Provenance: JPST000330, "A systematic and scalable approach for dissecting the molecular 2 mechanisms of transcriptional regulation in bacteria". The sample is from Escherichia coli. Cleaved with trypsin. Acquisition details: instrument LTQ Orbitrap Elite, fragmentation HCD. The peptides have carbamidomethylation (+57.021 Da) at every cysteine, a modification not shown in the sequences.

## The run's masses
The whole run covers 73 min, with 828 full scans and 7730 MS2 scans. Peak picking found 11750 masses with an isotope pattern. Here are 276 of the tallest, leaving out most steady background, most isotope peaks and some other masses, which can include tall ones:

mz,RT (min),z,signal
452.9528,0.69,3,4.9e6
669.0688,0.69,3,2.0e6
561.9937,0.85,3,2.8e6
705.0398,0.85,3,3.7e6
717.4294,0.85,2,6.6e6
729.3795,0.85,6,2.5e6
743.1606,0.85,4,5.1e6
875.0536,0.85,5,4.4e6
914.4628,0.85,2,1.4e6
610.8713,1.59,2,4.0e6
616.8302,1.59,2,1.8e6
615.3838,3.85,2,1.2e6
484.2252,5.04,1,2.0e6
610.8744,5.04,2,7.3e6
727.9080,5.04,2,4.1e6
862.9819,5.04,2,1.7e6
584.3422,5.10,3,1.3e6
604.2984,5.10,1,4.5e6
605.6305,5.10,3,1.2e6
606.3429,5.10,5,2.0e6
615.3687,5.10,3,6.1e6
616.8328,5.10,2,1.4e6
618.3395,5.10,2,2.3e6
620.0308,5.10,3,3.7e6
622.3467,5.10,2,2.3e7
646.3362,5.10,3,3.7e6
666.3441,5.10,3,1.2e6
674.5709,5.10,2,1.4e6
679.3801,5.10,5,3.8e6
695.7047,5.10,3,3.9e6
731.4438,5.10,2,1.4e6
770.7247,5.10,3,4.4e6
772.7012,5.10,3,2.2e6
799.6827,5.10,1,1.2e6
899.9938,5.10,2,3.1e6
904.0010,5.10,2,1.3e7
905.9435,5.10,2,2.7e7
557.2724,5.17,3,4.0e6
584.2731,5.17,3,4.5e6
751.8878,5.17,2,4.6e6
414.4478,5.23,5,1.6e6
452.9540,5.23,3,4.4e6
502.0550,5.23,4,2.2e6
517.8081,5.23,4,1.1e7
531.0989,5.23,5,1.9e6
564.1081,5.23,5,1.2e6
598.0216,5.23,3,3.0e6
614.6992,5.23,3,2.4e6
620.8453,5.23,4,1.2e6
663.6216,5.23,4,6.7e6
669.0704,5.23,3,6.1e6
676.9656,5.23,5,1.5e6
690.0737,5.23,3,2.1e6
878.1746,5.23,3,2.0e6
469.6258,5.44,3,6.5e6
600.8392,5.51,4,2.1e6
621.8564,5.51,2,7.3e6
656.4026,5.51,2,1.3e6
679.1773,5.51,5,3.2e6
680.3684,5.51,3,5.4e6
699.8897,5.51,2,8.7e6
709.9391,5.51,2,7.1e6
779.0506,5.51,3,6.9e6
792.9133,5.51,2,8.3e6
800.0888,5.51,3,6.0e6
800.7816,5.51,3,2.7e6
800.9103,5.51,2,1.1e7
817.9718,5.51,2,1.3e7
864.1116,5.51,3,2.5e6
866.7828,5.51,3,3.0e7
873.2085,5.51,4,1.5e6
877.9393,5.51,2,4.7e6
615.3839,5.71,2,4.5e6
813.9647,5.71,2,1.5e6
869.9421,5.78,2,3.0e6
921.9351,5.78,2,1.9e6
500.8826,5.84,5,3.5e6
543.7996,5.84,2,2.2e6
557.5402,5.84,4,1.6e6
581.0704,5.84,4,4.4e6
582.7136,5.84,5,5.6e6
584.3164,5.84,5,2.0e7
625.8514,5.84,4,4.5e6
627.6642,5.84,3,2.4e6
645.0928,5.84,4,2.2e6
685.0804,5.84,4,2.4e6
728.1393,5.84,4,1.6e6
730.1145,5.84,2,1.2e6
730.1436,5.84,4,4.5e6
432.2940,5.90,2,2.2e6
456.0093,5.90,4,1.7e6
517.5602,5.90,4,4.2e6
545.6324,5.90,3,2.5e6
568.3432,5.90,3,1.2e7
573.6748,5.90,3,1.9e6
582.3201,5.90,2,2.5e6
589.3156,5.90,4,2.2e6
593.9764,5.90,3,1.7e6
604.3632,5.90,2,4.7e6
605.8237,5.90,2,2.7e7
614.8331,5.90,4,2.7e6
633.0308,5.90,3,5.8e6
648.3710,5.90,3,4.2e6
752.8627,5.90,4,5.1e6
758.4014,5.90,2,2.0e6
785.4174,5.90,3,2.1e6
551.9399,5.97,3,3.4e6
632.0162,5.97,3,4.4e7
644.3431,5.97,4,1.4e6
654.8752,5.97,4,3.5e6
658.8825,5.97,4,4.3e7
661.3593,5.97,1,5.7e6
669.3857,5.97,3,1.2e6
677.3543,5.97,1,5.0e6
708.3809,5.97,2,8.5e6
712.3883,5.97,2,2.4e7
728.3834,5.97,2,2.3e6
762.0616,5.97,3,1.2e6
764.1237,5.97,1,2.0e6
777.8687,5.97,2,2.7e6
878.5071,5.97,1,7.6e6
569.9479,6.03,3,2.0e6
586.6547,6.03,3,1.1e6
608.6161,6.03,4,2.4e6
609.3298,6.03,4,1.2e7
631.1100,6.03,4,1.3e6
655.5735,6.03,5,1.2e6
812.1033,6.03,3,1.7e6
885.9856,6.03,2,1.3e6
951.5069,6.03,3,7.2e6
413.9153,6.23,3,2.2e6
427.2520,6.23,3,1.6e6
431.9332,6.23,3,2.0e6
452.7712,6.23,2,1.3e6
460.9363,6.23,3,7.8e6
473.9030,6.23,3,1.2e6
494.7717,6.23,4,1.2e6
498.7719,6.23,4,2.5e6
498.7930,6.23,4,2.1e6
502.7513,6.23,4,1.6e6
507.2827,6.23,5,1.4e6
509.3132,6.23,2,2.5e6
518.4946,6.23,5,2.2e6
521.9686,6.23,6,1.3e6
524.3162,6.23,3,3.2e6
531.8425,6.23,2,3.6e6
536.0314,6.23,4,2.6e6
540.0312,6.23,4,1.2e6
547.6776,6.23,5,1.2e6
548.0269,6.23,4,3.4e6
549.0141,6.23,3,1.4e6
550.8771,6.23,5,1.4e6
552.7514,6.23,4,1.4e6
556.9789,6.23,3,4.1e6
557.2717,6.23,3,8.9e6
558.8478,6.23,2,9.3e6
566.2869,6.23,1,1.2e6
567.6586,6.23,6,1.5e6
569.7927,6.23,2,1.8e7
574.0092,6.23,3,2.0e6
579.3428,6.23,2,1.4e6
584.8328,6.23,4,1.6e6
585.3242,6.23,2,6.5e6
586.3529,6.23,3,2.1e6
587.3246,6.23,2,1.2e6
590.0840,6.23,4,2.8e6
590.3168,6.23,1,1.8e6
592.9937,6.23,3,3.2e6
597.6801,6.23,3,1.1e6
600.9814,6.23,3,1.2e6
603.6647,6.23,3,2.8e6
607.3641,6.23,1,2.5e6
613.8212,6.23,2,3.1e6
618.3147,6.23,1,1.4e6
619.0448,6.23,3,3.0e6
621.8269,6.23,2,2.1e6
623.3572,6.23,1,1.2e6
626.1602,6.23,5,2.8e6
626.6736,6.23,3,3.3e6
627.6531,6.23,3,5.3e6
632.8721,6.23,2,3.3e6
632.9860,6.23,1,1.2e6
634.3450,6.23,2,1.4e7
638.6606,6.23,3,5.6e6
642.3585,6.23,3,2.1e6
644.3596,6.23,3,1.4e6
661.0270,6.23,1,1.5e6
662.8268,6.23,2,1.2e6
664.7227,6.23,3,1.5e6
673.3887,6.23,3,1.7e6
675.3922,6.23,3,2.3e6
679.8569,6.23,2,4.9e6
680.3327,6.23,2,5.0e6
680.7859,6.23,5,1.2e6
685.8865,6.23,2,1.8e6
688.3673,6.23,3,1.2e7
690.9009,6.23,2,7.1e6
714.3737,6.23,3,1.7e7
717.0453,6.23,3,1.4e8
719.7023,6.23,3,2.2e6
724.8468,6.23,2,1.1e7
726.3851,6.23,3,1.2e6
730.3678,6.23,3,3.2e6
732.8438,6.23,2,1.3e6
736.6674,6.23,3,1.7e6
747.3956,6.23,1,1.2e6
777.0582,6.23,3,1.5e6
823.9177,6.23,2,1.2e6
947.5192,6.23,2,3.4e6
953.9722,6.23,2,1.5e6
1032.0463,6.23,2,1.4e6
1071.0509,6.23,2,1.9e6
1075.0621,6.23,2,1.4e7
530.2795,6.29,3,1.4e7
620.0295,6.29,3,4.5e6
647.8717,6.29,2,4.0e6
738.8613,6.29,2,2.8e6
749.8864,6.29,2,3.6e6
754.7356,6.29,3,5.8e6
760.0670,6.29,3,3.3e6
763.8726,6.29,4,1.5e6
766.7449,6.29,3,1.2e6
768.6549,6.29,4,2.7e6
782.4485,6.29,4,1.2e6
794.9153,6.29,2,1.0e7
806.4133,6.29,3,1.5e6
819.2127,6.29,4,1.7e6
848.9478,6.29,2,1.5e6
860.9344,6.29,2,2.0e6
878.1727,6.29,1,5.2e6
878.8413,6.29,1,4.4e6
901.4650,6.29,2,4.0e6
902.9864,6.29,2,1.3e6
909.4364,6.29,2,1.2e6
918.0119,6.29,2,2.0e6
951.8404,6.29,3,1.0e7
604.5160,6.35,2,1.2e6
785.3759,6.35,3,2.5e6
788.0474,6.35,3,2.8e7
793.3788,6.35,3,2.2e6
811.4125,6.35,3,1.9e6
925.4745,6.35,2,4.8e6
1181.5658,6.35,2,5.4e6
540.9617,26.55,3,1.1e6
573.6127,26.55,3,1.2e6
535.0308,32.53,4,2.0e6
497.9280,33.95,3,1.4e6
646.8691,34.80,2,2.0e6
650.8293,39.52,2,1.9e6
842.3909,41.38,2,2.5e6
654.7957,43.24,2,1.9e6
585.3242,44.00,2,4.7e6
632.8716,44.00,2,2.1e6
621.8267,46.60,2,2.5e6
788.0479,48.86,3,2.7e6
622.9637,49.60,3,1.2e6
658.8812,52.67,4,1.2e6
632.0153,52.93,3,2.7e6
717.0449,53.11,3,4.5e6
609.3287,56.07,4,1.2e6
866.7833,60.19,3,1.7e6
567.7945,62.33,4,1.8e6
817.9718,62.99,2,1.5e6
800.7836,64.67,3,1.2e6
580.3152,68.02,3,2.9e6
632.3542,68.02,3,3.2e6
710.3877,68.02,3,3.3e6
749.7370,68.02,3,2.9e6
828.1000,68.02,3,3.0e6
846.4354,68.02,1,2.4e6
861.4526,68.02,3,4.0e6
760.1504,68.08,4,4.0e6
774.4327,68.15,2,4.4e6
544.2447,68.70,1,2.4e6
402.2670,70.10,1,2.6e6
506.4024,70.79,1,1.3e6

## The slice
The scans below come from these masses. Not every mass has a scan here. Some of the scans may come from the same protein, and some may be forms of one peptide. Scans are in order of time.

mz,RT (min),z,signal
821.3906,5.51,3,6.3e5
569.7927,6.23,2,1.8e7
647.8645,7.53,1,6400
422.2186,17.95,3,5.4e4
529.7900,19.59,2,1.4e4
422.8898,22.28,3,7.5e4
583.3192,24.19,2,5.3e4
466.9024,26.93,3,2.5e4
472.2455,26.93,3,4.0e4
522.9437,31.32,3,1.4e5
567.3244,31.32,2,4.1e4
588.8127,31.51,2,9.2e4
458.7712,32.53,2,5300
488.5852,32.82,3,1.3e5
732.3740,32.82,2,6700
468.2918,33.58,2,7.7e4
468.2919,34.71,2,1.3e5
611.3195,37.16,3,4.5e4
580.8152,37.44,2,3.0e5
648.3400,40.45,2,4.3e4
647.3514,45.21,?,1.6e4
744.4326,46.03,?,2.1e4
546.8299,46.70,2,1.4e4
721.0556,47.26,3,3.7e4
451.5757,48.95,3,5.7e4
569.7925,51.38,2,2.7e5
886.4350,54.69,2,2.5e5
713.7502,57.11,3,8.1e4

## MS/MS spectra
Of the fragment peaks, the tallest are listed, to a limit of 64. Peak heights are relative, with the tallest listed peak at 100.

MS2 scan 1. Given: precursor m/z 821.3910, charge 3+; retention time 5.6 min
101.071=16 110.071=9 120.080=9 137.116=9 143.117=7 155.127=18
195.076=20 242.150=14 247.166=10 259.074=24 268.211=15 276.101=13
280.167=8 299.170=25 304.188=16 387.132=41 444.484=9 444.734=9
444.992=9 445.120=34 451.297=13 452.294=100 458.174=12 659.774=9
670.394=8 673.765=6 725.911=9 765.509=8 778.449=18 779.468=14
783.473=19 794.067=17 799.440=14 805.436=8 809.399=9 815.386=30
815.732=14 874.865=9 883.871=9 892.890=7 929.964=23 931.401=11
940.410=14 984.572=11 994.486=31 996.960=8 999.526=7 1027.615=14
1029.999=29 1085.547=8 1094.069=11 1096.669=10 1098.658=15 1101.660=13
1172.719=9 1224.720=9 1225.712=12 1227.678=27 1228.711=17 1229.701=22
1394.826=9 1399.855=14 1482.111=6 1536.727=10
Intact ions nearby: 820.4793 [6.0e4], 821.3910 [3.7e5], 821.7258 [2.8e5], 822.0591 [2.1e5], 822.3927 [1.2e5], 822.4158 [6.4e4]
Matches:
1. QM(ox)QAECTFTNHAFDSLIPSLK(+8) (prob. 90%)
Source protein: ABC transporter arginine-binding protein 1 (artJ, P30860)
Assigned peaks:
y1 155.127
y2 268.211
y4 452.294
y16++ 929.964
y17++ 994.486
y18++ 1029.999
b2 276.101
y1-H2O 137.116
b2-NH3 259.074
b3-NH3 387.132
b4-NH3 458.174
b11-H2O++ 673.765
a1 101.071
parent-H2O+++ 815.386
immonium H 110.071
immonium F 120.080

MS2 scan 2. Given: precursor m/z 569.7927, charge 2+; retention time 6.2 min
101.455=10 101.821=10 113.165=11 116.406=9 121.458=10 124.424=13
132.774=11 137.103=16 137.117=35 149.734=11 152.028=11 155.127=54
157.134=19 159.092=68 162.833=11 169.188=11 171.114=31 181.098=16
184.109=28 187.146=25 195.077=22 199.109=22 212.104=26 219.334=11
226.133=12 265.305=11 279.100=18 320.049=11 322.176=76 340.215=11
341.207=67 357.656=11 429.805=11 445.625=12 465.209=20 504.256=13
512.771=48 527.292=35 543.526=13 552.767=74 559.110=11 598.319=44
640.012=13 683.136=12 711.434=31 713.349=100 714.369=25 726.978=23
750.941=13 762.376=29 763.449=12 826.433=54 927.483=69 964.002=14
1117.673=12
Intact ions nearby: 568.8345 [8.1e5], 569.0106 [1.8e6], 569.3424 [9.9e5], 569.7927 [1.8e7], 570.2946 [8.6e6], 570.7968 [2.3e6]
Matches:
1. NPTIDAWWK(+8) (prob. 99%)
Source protein: Enterobactin synthase component B (entB, P0ADI5)
Assigned peaks:
y1 155.127
y2 341.207
y3 527.292
y4 598.319
y5 713.349
y6 826.433
y7 927.483
y8++ 512.771
b2 212.104
y1-H2O 137.117
y8-NH3++ 504.256
b2-NH3 195.077
a2 184.109
internal-PT-CO 171.114
internal-PT-H2O 181.098
internal-PT 199.109
immonium W 159.092

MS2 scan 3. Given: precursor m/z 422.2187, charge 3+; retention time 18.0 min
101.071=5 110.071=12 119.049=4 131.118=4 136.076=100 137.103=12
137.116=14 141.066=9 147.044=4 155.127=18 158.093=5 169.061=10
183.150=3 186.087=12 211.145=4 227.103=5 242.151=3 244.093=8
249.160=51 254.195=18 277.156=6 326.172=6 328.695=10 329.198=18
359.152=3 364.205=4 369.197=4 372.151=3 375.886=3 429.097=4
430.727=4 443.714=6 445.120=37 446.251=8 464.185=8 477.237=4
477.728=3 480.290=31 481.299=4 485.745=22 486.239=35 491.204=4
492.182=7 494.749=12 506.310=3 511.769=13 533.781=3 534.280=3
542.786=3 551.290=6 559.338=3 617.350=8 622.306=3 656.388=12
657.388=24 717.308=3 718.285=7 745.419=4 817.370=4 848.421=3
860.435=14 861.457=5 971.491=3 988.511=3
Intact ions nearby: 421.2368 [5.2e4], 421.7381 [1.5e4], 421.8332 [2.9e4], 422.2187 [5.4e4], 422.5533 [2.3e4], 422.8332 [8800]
Matches:
1. YIQDQHPEVK(+8) (prob. 99%)
Source protein: ABC transporter arginine-binding protein 1 (artJ, P30860)
Assigned peaks:
y1 155.127
y2 254.195
y4 480.290
y5 617.350
y6 745.419
y7 860.435
y7++ 430.727
y8 988.511
y8++ 494.749
y9++ 551.290
b2 277.156
y1-H2O 137.116
y6-H2O++ 364.205
y8-H2O++ 485.745
y8-NH3++ 486.239
y9-NH3++ 542.786
a2 249.160
internal-PE 227.103
internal-IQ 242.151
internal-QD 244.093
internal-PEV 326.172
internal-QDQ 372.151
immonium Q 101.071
immonium H 110.071
immonium Y 136.076

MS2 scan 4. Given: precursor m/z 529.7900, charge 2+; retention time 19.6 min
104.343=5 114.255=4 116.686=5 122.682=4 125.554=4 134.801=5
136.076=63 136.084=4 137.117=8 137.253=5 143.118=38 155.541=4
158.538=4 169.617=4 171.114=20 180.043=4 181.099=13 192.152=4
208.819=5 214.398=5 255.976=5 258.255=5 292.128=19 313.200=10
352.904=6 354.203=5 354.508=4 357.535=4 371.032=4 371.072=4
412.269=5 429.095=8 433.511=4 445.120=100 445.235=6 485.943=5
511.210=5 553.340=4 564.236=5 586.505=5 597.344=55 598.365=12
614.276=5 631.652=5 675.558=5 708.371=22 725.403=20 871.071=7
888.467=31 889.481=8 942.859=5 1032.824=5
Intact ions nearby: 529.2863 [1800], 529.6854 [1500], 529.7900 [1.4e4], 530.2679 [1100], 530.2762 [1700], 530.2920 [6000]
Matches:
1. AVYQGAGVSAK(+8) (prob. 99%)
Source protein: Dipeptide-binding protein (dppA, P23847)
Assigned peaks:
y3 313.200
y4 412.269
y7 597.344
y8 725.403
y9 888.467
b2 171.114
y1-H2O 137.117
y8-NH3 708.371
y8-H2O++ 354.203
a2 143.118
internal-YQ 292.128
immonium Y 136.076

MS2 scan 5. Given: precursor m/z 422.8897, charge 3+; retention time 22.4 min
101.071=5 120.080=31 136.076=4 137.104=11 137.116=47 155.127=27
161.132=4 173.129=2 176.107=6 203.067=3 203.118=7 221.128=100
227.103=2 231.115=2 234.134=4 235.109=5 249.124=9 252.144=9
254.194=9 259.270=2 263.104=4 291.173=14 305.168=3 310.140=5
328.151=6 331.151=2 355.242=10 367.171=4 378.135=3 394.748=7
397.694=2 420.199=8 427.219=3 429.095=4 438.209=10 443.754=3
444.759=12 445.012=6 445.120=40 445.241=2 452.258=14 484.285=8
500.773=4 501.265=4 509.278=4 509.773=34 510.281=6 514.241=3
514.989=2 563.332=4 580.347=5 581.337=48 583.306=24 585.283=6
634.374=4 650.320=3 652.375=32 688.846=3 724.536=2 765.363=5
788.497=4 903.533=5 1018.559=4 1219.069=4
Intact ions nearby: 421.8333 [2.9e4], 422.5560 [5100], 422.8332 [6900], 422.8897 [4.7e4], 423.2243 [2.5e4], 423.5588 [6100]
Matches:
1. TFDDK(+8)APETVK(+8) (prob. 99%)
Source protein: Peptidyl-prolyl cis-trans isomerase B (ppiB, P23869)
Assigned peaks:
y1 155.127
y2 254.194
y3 355.242
y4 484.285
y5 581.337
y5++ 291.173
y6 652.375
y7++ 394.748
y8++ 452.258
y9++ 509.773
y10++ 583.306
b2 249.124
y1-H2O 137.116
y4-NH3++ 234.134
y5-H2O 563.332
y9-H2O++ 500.773
y9-NH3++ 501.265
b2-H2O 231.115
b7-H2O 765.363
a2 221.128
internal-PE 227.103
internal-FD-CO 235.109
internal-DK(+8) 252.144
internal-FD 263.104
internal-PET-H2O 310.140
internal-PET 328.151
internal-DDK(+8) 367.171
internal-PETV 427.219
internal-DDK(+8)A 438.209
internal-FDDK(+8) 514.241
immonium F 120.080

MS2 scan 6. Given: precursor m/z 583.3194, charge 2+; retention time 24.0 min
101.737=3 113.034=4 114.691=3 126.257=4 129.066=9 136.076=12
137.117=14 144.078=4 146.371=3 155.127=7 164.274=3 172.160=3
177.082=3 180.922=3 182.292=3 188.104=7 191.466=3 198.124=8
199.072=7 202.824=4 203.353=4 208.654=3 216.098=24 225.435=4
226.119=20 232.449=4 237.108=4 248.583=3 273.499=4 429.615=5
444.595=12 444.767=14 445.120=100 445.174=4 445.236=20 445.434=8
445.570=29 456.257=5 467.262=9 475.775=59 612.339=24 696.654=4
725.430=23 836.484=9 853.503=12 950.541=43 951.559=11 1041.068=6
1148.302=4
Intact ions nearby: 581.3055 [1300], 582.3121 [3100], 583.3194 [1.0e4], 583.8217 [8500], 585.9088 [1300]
Matches:
1. TNPQLGVATEK(+8) (prob. 99%)
Source protein: ABC transporter arginine-binding protein 1 (artJ, P30860)
Assigned peaks:
y1 155.127
y4 456.257
y6 612.339
y7 725.430
y9 950.541
y9++ 475.775
b2 216.098
y1-H2O 137.117
y9-NH3++ 467.262
b2-NH3 199.072
a2 188.104

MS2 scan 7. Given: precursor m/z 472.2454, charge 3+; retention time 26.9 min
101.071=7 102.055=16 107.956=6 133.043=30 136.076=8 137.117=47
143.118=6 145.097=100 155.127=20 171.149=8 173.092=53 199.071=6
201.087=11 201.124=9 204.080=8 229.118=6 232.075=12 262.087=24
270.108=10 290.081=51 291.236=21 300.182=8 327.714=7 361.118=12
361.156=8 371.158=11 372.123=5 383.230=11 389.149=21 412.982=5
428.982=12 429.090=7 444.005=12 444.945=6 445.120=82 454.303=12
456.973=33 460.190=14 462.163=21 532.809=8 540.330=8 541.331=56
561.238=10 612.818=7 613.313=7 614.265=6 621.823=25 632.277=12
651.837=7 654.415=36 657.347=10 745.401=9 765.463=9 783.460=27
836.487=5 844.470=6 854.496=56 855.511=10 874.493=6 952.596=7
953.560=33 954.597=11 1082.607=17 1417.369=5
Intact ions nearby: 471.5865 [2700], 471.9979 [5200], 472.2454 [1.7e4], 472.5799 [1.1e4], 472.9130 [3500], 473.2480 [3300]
Matches:
1. TACEVAEISYK(+8)K(+8) (prob. 99%)
Source protein: cAMP-activated global transcriptional regulator CRP (crp, P0ACK0)
Assigned peaks:
y1 155.127
y2 291.236
y3 454.303
y4 541.331
y5 654.415
y5++ 327.714
y6 783.460
y7 854.496
y8 953.560
y9 1082.607
y10++ 621.823
y11++ 657.347
b2 173.092
b4 462.163
b5 561.238
b6 632.277
y1-H2O 137.117
y6-H2O++ 383.230
y7-H2O 836.487
y10-H2O++ 612.818
y10-NH3++ 613.313
b6-H2O 614.265
a2 145.097
internal-AE 201.087
internal-IS 201.124
internal-AC-CO 204.080
internal-EV 229.118
internal-AC 232.075
internal-CE-CO 262.087
internal-CE 290.081
internal-YK(+8) 300.182
internal-ACE 361.118
internal-CEV 389.149
internal-ACEV 460.190
immonium E 102.055
immonium C(cam) 133.043
immonium Y 136.076

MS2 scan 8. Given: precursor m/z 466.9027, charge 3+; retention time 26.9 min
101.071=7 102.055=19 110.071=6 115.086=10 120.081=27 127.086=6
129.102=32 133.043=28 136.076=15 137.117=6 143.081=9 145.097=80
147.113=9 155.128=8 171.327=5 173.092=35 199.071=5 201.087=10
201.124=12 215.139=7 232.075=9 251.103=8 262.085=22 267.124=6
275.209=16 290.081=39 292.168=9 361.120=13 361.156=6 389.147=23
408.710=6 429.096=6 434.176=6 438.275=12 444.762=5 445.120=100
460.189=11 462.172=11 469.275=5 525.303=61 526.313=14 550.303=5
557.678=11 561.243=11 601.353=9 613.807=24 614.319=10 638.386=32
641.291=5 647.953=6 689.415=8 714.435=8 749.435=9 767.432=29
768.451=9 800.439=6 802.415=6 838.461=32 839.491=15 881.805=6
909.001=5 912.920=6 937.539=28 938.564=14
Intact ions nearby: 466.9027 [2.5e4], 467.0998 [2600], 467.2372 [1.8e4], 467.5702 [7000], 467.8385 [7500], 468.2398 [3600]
Relative to scan 7, this peptide measures about 16.03 Da lighter. Shared peaks include scan 7's b2, b4 and b5. Shifted by that mass: scan 7's y2 to 275.209, y3 to 438.275, y4 to 525.303, y5 to 638.386, y6 to 767.432.
Matches:
1. TACEVAEISYKK (prob. 99%)
Source protein: cAMP-activated global transcriptional regulator CRP (crp, P0ACK0)
Assigned peaks:
y1 147.113
y2 275.209
y3 438.275
y4 525.303
y5 638.386
y6 767.432
y7 838.461
y8 937.539
y8++ 469.275
y10++ 613.807
b2 173.092
b4 462.172
b5 561.243
y1-H2O 129.102
a2 145.097
internal-ACE 361.120
internal-CEV 389.147
internal-ACEV 460.189
immonium E 102.055
immonium C(cam) 133.043
immonium Y 136.076

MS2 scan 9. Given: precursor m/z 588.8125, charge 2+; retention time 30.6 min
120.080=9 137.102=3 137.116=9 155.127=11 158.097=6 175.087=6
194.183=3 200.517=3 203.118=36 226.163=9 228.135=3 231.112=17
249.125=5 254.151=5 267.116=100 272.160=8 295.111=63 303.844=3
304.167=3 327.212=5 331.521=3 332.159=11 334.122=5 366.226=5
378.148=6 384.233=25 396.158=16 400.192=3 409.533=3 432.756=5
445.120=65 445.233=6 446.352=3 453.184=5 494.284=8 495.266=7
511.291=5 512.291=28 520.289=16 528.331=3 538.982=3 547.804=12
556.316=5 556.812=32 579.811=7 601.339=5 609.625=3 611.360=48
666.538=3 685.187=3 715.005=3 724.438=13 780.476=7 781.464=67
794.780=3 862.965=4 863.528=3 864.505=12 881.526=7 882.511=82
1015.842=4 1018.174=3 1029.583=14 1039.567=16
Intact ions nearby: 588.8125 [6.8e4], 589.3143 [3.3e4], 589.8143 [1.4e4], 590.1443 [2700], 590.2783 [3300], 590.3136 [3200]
Matches:
1. M(ox)FTGIVQGTAK(+8) (prob. 99%)
Source protein: Riboflavin synthase (ribC, P0AFU8)
Assigned peaks:
y1 155.127
y2 226.163
y3 327.212
y4 384.233
y5 512.291
y6 611.360
y7 724.438
y8 781.464
y9 882.511
y10 1029.583
b2 295.111
b3 396.158
b4 453.184
y1-H2O 137.116
y4-H2O 366.226
y5-H2O 494.284
y5-NH3 495.266
y9-H2O 864.505
y9-H2O++ 432.756
b2-CH4SO 231.112
b3-CH4SO 332.159
b3-H2O 378.148
a2 267.116
parent-CH4SO++ 556.812
parent-H2O++ 579.811
internal-VQ 228.135
internal-FT 249.125
internal-TGI-H2O 254.151
internal-TGI 272.160
immonium F 120.080

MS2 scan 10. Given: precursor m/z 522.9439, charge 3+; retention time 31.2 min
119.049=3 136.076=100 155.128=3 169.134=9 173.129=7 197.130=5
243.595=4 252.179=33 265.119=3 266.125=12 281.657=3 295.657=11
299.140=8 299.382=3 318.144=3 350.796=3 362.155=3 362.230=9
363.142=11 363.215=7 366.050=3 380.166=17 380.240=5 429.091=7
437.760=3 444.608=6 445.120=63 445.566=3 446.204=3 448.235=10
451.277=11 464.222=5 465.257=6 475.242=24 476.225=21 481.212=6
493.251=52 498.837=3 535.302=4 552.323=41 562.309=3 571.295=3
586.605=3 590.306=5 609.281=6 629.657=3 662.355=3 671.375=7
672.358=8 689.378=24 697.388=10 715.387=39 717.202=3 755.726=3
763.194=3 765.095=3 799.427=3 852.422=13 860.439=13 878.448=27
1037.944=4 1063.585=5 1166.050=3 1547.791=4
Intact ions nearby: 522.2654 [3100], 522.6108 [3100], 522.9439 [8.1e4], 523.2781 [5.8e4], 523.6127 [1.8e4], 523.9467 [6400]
Matches:
1. QHNIPVYYTAQPK(+8) (prob. 99%)
Source protein: Enterobactin synthase component B (entB, P0ADI5)
Assigned peaks:
y1 155.128
y2 252.179
y3 380.240
y4 451.277
y5 552.323
y6 715.387
y7 878.448
b2 266.125
b3 380.166
b4 493.251
b5 590.306
b5++ 295.657
b6 689.378
y3-H2O 362.230
y3-NH3 363.215
y5-NH3 535.302
y7-H2O 860.439
b3-H2O 362.155
b3-NH3 363.142
b4-H2O 475.242
b4-NH3 476.225
a4 465.257
a5 562.309
internal-PV-CO 169.134
internal-PV 197.130
internal-YT 265.119
immonium Y 136.076

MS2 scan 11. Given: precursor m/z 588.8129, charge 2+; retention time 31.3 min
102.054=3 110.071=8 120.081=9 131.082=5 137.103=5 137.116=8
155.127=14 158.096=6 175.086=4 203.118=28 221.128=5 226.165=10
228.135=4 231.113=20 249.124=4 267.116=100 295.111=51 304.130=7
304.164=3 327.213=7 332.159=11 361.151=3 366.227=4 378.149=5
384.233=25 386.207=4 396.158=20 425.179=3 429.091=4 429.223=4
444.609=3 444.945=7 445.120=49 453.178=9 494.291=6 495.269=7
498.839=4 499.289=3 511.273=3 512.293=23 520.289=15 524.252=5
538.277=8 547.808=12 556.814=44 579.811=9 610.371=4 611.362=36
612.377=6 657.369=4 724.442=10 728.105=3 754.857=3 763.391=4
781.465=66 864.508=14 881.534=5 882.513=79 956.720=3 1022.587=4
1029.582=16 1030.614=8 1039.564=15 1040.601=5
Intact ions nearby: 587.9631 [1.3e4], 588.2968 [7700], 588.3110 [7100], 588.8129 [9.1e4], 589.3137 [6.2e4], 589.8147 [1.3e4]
The same precursor as scan 9. Recurring here: that scan's y3, y4, y5, y6, y7, y8, y9 and y10.
Matches:
1. M(ox)FTGIVQGTAK(+8) (prob. 99%)
Source protein: Riboflavin synthase (ribC, P0AFU8)
Assigned peaks:
y1 155.127
y2 226.165
y3 327.213
y4 384.233
y5 512.293
y6 611.362
y7 724.442
y8 781.465
y9 882.513
y10 1029.582
b2 295.111
b3 396.158
b4 453.178
y1-H2O 137.116
y4-H2O 366.227
y5-NH3 495.269
y9-H2O 864.508
b2-CH4SO 231.113
b3-CH4SO 332.159
b3-H2O 378.149
a2 267.116
parent-CH4SO++ 556.814
parent-H2O++ 579.811
internal-FT-CO 221.128
internal-VQ 228.135
internal-FT 249.124
immonium F 120.081

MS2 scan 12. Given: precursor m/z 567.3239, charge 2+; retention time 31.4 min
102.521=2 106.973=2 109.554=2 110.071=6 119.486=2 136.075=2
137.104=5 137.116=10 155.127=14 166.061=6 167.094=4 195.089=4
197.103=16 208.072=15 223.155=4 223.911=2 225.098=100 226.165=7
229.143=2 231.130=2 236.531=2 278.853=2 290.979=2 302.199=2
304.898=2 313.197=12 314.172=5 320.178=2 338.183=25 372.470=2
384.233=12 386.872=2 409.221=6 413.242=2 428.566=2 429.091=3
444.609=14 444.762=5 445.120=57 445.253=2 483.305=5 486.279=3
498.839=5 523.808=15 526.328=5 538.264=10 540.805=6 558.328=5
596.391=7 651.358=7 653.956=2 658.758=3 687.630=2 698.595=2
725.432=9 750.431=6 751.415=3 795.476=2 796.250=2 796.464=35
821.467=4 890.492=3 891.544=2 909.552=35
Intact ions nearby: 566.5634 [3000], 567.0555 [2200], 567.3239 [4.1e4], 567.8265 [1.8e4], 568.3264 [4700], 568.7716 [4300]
Matches:
1. SHLAELVASAK(+8) (prob. 99%)
Source protein: Phenylalanine--tRNA ligase alpha subunit (pheS, P67037)
Assigned peaks:
y1 155.127
y2 226.165
y3 313.197
y4 384.233
y5 483.305
y6 596.391
y7 725.432
y8 796.464
y9 909.552
y10++ 523.808
b2 225.098
b3 338.183
b4 409.221
b5 538.264
y1-H2O 137.116
y9-H2O 891.544
a2 197.103
parent-H2O++ 558.328
internal-LAE 314.172
internal-AELV 413.242
immonium H 110.071

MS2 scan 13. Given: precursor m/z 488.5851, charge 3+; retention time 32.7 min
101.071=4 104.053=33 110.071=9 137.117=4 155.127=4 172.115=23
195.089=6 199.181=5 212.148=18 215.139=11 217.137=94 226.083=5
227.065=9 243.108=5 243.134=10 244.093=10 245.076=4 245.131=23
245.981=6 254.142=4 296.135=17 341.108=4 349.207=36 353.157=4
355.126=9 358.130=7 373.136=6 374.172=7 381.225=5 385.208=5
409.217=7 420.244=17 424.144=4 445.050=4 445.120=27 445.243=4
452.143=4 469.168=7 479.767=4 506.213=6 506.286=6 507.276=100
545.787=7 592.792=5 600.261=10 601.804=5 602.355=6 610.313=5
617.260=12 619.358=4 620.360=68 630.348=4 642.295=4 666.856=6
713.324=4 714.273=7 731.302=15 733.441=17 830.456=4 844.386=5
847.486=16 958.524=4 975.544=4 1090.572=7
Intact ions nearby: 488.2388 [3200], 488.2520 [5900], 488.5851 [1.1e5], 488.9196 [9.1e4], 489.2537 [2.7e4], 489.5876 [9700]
Matches:
1. MLEDQNLISAHGK(+8) (prob. 99%)
Source protein: cAMP-activated global transcriptional regulator CRP (crp, P0ACK0)
Assigned peaks:
y1 155.127
y2 212.148
y3 349.207
y4 420.244
y5 507.276
y5++ 254.142
y6 620.360
y7 733.441
y8 847.486
y9 975.544
y10 1090.572
y10++ 545.787
y11++ 610.313
y12++ 666.856
b2 245.131
b3 374.172
b5 617.260
b6 731.302
b7 844.386
y1-H2O 137.117
y6-H2O 602.355
y8-NH3 830.456
y9-NH3 958.524
y9-NH3++ 479.767
y11-NH3++ 601.804
b6-NH3 714.273
a2 217.137
internal-HG 195.089
internal-LE-CO 215.139
internal-ED-H2O 227.065
internal-QN 243.108
internal-LE 243.134
internal-DQ 244.093
internal-ED 245.076
internal-SAH 296.135
internal-SAHG 353.157
internal-EDQ-H2O 355.126
internal-EDQ 373.136
internal-ISAH 409.217
immonium Q 101.071
immonium M 104.053
immonium H 110.071

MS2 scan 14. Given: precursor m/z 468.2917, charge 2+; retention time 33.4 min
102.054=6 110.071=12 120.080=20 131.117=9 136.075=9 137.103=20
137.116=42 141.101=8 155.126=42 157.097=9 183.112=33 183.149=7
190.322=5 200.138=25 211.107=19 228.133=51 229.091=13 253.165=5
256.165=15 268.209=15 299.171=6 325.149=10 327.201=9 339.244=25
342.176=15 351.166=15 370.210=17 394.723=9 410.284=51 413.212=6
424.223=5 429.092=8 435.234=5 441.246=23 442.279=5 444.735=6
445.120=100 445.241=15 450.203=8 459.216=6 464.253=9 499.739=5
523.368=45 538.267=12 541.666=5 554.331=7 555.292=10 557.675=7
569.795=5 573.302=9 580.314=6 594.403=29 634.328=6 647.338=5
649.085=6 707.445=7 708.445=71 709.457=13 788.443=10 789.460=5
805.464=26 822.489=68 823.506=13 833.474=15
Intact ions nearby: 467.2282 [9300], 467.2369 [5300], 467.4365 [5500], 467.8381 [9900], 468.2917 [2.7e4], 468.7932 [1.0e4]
Matches:
1. LNNALAAIK(+8) (prob. 99%)
Source protein: ABC transporter arginine-binding protein 1 (artJ, P30860)
Assigned peaks:
y1 155.126
y2 268.209
y3 339.244
y4 410.284
y5 523.368
y6 594.403
y7 708.445
y8 822.489
b2 228.133
b3 342.176
b4 413.212
y1-H2O 137.116
y8-NH3 805.464
b2-NH3 211.107
b3-NH3 325.149
a2 200.138
internal-NN 229.091
internal-ALA 256.165
internal-NAL 299.171
internal-ALAA 327.201
internal-NALA 370.210

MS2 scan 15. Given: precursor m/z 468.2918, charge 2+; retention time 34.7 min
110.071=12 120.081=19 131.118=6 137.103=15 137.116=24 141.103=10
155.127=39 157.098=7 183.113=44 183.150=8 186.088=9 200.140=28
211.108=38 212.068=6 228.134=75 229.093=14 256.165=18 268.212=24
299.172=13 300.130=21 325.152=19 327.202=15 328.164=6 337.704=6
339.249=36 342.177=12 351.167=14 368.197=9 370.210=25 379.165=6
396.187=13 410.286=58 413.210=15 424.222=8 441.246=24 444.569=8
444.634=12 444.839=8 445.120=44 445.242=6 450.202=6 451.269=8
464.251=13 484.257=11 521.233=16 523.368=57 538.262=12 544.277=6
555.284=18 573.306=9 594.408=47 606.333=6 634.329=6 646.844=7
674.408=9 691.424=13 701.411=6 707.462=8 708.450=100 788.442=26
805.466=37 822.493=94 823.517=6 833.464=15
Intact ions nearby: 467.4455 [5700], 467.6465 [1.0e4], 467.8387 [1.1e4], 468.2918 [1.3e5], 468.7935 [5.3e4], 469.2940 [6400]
Same precursor as scan 14. Recurring here: scan 14's y1, y2, y3, y4, y5, y6, y7 and y8.
Matches:
1. LNNALAAIK(+8) (prob. 99%)
Source protein: ABC transporter arginine-binding protein 1 (artJ, P30860)
Assigned peaks:
y1 155.127
y2 268.212
y3 339.249
y4 410.286
y5 523.368
y6 594.408
y7 708.450
y8 822.493
b2 228.134
b3 342.177
b4 413.210
y1-H2O 137.116
y7-NH3 691.424
y8-NH3 805.466
b2-NH3 211.108
b3-NH3 325.152
b4-NH3 396.187
a2 200.140
internal-NA 186.088
internal-NN 229.093
internal-ALA 256.165
internal-NAL 299.172
internal-NNA 300.130
internal-ALAA 327.202
internal-NALA 370.210

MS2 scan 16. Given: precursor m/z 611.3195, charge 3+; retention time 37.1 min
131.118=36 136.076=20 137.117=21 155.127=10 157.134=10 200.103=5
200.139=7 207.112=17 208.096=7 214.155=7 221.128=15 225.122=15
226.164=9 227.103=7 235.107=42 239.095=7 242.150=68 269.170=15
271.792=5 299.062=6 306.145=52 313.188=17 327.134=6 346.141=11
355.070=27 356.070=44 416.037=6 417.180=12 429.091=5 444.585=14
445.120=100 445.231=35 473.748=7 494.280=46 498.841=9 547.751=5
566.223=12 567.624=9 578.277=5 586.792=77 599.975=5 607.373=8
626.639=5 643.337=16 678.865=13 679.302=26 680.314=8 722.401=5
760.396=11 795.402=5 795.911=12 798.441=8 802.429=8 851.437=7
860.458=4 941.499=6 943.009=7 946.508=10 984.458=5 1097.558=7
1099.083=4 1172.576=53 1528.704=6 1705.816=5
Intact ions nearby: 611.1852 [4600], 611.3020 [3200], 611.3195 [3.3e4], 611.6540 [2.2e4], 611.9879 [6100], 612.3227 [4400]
Matches:
1. LQAYALPESHDIPQNK(+8) (prob. 99%)
Source protein: Enterobactin synthase component B (entB, P0ADI5)
Assigned peaks:
y1 155.127
y2 269.170
y4 494.280
y5 607.373
y6 722.401
y8++ 473.748
y10 1172.576
y10++ 586.792
y11++ 643.337
y12++ 678.865
y13++ 760.396
y14++ 795.911
b2 242.150
b3 313.188
y1-H2O 137.117
y10-NH3++ 578.277
b2-NH3 225.122
a2 214.155
internal-AYA 306.145
internal-PESHD 566.223
immonium Y 136.076

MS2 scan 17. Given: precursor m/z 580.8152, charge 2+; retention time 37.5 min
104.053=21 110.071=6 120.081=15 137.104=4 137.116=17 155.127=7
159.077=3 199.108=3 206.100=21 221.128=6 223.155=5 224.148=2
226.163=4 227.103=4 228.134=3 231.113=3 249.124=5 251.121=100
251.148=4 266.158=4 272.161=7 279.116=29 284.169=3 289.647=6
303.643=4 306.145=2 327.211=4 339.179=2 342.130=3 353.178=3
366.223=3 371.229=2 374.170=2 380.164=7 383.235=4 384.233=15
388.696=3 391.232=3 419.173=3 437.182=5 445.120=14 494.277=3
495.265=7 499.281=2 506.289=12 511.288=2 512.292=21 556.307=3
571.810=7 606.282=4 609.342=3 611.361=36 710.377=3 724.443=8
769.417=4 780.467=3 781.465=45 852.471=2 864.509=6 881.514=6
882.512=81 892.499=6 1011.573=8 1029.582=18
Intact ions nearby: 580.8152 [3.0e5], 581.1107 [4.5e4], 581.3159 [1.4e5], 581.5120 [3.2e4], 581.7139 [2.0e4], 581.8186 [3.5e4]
Against scan 9, this peptide measures about 15.99 Da lighter. Recurring here: that scan's y3, y4, y5, y6, y7, y8, y9 and y10. Shifted by that mass: that scan's b2 to 279.116, b3 to 380.164, b4 to 437.182.
Matches:
1. MFTGIVQGTAK(+8) (prob. 99%)
Source protein: Riboflavin synthase (ribC, P0AFU8)
Assigned peaks:
y1 155.127
y2 226.163
y3 327.211
y4 384.233
y5 512.292
y6 611.361
y7 724.443
y8 781.465
y8++ 391.232
y9 882.512
y10 1029.582
b2 279.116
b3 380.164
b4 437.182
y1-H2O 137.116
y4-H2O 366.223
y5-H2O 494.277
y5-NH3 495.265
y9-H2O 864.509
y10-H2O 1011.573
y10-H2O++ 506.289
b4-H2O 419.173
a2 251.121
parent-H2O++ 571.810
internal-TG 159.077
internal-FT-CO 221.128
internal-VQ 228.134
internal-FT-H2O 231.113
internal-FT 249.124
internal-TGI 272.161
internal-FTG 306.145
internal-TGIV 371.229
immonium M 104.053
immonium F 120.081

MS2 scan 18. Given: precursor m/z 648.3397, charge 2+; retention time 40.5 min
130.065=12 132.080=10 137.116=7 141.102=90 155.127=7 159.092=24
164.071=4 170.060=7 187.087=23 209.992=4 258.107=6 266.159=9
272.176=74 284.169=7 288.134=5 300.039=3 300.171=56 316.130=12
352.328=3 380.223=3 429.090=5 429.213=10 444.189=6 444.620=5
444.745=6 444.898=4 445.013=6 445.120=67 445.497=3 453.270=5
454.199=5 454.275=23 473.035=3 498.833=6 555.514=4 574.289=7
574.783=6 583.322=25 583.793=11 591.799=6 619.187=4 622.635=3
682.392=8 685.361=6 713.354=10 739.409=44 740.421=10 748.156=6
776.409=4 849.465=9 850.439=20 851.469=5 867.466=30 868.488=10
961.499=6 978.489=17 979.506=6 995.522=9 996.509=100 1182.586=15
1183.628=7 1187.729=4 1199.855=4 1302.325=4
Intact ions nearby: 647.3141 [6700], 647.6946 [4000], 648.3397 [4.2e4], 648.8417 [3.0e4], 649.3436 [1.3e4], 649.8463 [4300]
Matches:
1. LWEQGVEGIEK(+8) (prob. 99%)
Source protein: Phosphoadenosine 5'-phosphosulfate reductase (cysH, Q8X7U3)
Assigned peaks:
y1 155.127
y2 284.169
y4 454.275
y5 583.322
y6 682.392
y7 739.409
y8 867.466
y9 996.509
y10 1182.586
y10++ 591.799
b2 300.171
b3 429.213
b6 713.354
y1-H2O 137.116
y2-H2O 266.159
y3-NH3 380.223
y8-H2O 849.465
y8-NH3 850.439
y9-H2O 978.489
a2 272.176
internal-EQ 258.107
internal-WE-CO 288.134
internal-WE 316.130
internal-WEQ 444.189
immonium W 159.092

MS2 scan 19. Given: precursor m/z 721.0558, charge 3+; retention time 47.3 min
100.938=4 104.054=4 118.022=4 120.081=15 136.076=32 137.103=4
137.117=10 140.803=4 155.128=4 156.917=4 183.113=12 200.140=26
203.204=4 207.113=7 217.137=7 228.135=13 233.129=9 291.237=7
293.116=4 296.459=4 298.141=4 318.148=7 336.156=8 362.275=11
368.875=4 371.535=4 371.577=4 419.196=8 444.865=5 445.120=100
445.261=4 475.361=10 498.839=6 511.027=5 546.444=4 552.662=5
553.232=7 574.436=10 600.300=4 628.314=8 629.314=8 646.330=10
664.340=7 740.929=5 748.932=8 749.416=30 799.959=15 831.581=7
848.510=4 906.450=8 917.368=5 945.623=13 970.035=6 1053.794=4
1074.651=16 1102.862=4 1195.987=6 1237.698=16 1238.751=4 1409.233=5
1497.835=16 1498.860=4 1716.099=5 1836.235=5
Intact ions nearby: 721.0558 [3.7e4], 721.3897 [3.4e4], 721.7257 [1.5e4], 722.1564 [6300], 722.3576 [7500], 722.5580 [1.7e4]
Matches:
1. QVSFTTPYYENSAVVIAK(+8)K(+8) (prob. 99%)
Source protein: ABC transporter arginine-binding protein 1 (artJ, P30860)
Assigned peaks:
y1 155.128
y2 291.237
y3 362.275
y4 475.361
y5 574.436
y9 945.623
y10 1074.651
y11 1237.698
y13 1497.835
y13++ 749.416
b2 228.135
b6 664.340
y1-H2O 137.117
b3-NH3 298.141
b6-H2O 646.330
b8-H2O 906.450
a2 200.140
internal-YE 293.116
internal-SFT-H2O 318.148
internal-SFT 336.156
internal-PYYE 553.232
immonium F 120.081
immonium Y 136.076

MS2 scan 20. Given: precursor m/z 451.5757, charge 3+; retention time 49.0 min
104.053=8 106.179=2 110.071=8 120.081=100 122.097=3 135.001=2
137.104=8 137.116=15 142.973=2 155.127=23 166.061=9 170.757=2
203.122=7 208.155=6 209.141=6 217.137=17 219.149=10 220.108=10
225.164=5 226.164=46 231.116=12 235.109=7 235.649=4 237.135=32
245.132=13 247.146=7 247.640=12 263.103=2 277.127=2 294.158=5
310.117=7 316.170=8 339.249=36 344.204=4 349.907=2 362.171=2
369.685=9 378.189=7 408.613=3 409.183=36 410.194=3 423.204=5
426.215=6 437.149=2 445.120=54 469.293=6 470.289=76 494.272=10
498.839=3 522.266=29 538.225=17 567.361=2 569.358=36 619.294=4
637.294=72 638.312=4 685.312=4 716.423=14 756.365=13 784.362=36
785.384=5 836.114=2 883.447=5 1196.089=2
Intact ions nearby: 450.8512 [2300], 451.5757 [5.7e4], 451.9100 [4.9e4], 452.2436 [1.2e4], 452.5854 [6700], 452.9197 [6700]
Matches:
1. VHGDIDFVMLAK(+8) (prob. 99%)
Source protein: Enterobactin synthase component B (entB, P0ADI5)
Assigned peaks:
y1 155.127
y2 226.164
y3 339.249
y4 470.289
y4++ 235.649
y5 569.358
y6 716.423
b2 237.135
b3 294.158
b4 409.183
b5 522.266
b6 637.294
b7 784.362
y1-H2O 137.116
y2-H2O 208.155
a2 209.141
a5 494.272
a7 756.365
internal-VM-CO 203.122
internal-ML-CO 217.137
internal-FV-CO 219.149
internal-VM 231.116
internal-DF-CO 235.109
internal-ML 245.132
internal-FV 247.146
internal-DF 263.103
internal-HGD 310.117
internal-MLA 316.170
internal-DFV 362.171
immonium M 104.053
immonium H 110.071
immonium F 120.081

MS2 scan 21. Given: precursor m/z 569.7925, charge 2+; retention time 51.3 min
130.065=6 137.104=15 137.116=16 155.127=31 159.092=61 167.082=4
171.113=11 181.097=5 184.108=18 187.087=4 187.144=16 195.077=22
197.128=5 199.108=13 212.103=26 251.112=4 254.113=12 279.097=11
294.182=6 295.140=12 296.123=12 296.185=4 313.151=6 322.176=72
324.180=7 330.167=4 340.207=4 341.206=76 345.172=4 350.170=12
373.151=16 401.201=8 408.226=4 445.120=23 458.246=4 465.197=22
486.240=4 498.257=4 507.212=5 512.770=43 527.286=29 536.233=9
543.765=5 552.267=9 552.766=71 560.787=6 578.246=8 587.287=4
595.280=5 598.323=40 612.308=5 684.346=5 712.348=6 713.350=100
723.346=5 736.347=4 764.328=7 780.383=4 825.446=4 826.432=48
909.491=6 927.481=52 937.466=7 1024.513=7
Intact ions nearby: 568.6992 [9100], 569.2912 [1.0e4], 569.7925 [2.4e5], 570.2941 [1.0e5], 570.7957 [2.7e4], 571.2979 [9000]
The same precursor as scan 2, but 45 min later. Recurring here: scan 2's y1, y2, y3, y4, y5, y6, y7 and y8++.
Matches:
1. NPTIDAWWK(+8) (prob. 99%)
Source protein: Enterobactin synthase component B (entB, P0ADI5)
Assigned peaks:
y1 155.127
y2 341.206
y3 527.286
y4 598.323
y5 713.350
y6 826.432
y7 927.481
y8++ 512.770
b2 212.103
b3 313.151
y1-H2O 137.116
y2-NH3 324.180
b2-NH3 195.077
b3-H2O 295.140
b3-NH3 296.123
b4-H2O 408.226
a2 184.108
parent-H2O++ 560.787
internal-PT-CO 171.113
internal-PT-H2O 181.097
internal-PT 199.108
internal-TID 330.167
internal-DAW 373.151
internal-TIDA 401.201
internal-PTIDA 498.257
immonium W 159.092

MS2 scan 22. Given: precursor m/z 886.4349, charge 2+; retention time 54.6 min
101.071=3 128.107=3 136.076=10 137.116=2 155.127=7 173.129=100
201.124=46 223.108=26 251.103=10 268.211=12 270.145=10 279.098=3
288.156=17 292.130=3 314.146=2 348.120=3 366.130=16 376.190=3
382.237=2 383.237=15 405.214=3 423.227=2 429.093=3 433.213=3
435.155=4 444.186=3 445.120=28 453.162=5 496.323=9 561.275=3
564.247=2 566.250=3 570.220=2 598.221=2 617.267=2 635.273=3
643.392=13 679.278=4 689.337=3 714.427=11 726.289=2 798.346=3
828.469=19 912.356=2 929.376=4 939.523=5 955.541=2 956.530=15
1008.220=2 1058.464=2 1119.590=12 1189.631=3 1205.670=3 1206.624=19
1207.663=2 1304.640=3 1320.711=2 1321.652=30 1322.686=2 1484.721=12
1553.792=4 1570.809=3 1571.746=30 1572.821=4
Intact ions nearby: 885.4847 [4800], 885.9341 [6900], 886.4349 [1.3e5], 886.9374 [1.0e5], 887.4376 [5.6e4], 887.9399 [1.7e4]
Matches:
1. TVSYDSYQNAFIDLK(+8) (prob. 99%)
Source protein: ABC transporter arginine-binding protein 1 (artJ, P30860)
Assigned peaks:
y1 155.127
y2 268.211
y3 383.237
y4 496.323
y5 643.392
y6 714.427
y7 828.469
y8 956.530
y9 1119.590
y10 1206.624
y11 1321.652
y12 1484.721
y13 1571.746
b2 201.124
b3 288.156
b5 566.250
y1-H2O 137.116
b3-H2O 270.145
b4-H2O 433.213
b6-H2O 635.273
a2 173.129
internal-SY-CO 223.108
internal-SY 251.103
internal-YD 279.098
internal-YQ 292.130
internal-QNA 314.146
internal-SYD-H2O 348.120
internal-SYD 366.130
internal-SYDS 453.162
immonium Q 101.071
immonium Y 136.076

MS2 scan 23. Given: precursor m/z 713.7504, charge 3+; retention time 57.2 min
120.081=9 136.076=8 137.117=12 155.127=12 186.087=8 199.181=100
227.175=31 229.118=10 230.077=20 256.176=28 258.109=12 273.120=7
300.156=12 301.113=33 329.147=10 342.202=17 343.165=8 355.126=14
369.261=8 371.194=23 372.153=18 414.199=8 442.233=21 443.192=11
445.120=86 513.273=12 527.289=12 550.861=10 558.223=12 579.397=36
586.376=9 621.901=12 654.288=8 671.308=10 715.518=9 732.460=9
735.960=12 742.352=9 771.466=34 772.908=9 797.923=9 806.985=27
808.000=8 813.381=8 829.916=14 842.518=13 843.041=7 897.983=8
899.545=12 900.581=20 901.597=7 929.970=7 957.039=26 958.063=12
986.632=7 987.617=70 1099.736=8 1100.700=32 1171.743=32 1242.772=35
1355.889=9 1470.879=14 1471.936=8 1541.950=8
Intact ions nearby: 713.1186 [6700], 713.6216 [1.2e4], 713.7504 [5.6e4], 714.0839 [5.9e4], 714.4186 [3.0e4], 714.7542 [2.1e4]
Matches:
1. LLDNAAADLAAISGQK(+8)PLITK(+8) (prob. 99%)
Source protein: Large ribosomal subunit protein uL5 (rplE, P62401)
Assigned peaks:
y1 155.127
y2 256.176
y3 369.261
y5 579.397
y6 715.518
y8 900.581
y9 987.617
y10 1100.700
y10++ 550.861
y11 1171.743
y11++ 586.376
y12 1242.772
y12++ 621.901
y14 1470.879
y14++ 735.960
y15 1541.950
y15++ 771.466
y16++ 806.985
y17++ 842.518
y19++ 957.039
b2 227.175
b3 342.202
b5 527.289
y1-H2O 137.117
a2 199.181
internal-NA 186.087
internal-LD 229.118
internal-DN 230.077
internal-AAD 258.109
internal-SGQ 273.120
internal-ADL 300.156
internal-DNA 301.113
internal-AAAD 329.147
internal-LDN 343.165
internal-AADL 371.194
internal-DNAA 372.153
internal-LDNA 414.199

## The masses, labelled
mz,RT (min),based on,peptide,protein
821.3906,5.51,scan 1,QM(ox)QAECTFTNHAFDSLIPSLK(+8),artJ
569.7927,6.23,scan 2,NPTIDAWWK(+8),entB
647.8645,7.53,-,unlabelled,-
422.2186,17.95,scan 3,YIQDQHPEVK(+8),artJ
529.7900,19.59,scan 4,AVYQGAGVSAK(+8),dppA
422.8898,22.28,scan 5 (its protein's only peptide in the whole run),TFDDK(+8)APETVK(+8),ppiB (rests on one peptide)
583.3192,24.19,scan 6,TNPQLGVATEK(+8),artJ
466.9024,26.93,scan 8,TACEVAEISYKK,crp
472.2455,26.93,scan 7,TACEVAEISYK(+8)K(+8),crp
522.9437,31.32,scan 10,QHNIPVYYTAQPK(+8),entB
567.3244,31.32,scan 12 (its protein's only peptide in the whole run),SHLAELVASAK(+8),pheS (rests on one peptide)
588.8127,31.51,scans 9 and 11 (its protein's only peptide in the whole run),M(ox)FTGIVQGTAK(+8),ribC (rests on one peptide)
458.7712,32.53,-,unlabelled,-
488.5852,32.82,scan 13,MLEDQNLISAHGK(+8),crp
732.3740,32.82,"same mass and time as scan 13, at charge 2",MLEDQNLISAHGK(+8),crp
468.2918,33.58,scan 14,LNNALAAIK(+8),artJ
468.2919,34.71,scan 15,LNNALAAIK(+8),artJ
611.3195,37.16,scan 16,LQAYALPESHDIPQNK(+8),entB
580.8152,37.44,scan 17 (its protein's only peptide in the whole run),MFTGIVQGTAK(+8),ribC (rests on one peptide)
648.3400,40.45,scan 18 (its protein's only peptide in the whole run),LWEQGVEGIEK(+8),cysH (rests on one peptide)
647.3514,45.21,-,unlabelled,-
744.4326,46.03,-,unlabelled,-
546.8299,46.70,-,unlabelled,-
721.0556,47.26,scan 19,QVSFTTPYYENSAVVIAK(+8)K(+8),artJ
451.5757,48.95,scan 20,VHGDIDFVMLAK(+8),entB
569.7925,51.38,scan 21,NPTIDAWWK(+8),entB
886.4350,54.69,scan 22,TVSYDSYQNAFIDLK(+8),artJ
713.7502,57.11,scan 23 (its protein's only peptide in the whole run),LLDNAAADLAAISGQK(+8)PLITK(+8),rplE (rests on one peptide)

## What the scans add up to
- Scans 1, 3, 6, 14, 15, 19 and 22: 6 peptides of ABC transporter arginine-binding protein 1 (artJ, P30860). These scans cover residues 57-77, 97-115, 140-164, 184-194 and 220-228 of its 243 residues.
- Scans 2, 10, 16, 20 and 21: 4 peptides of Enterobactin synthase component B (entB, P0ADI5). These scans cover residues 6-21, 69-81 and 258-278 of its 285 residues.
- Scans 7, 8 and 13: 2 peptides of cAMP-activated global transcriptional regulator CRP (crp, P0ACK0). These scans cover residues 91-102 and 190-202 of its 210 residues.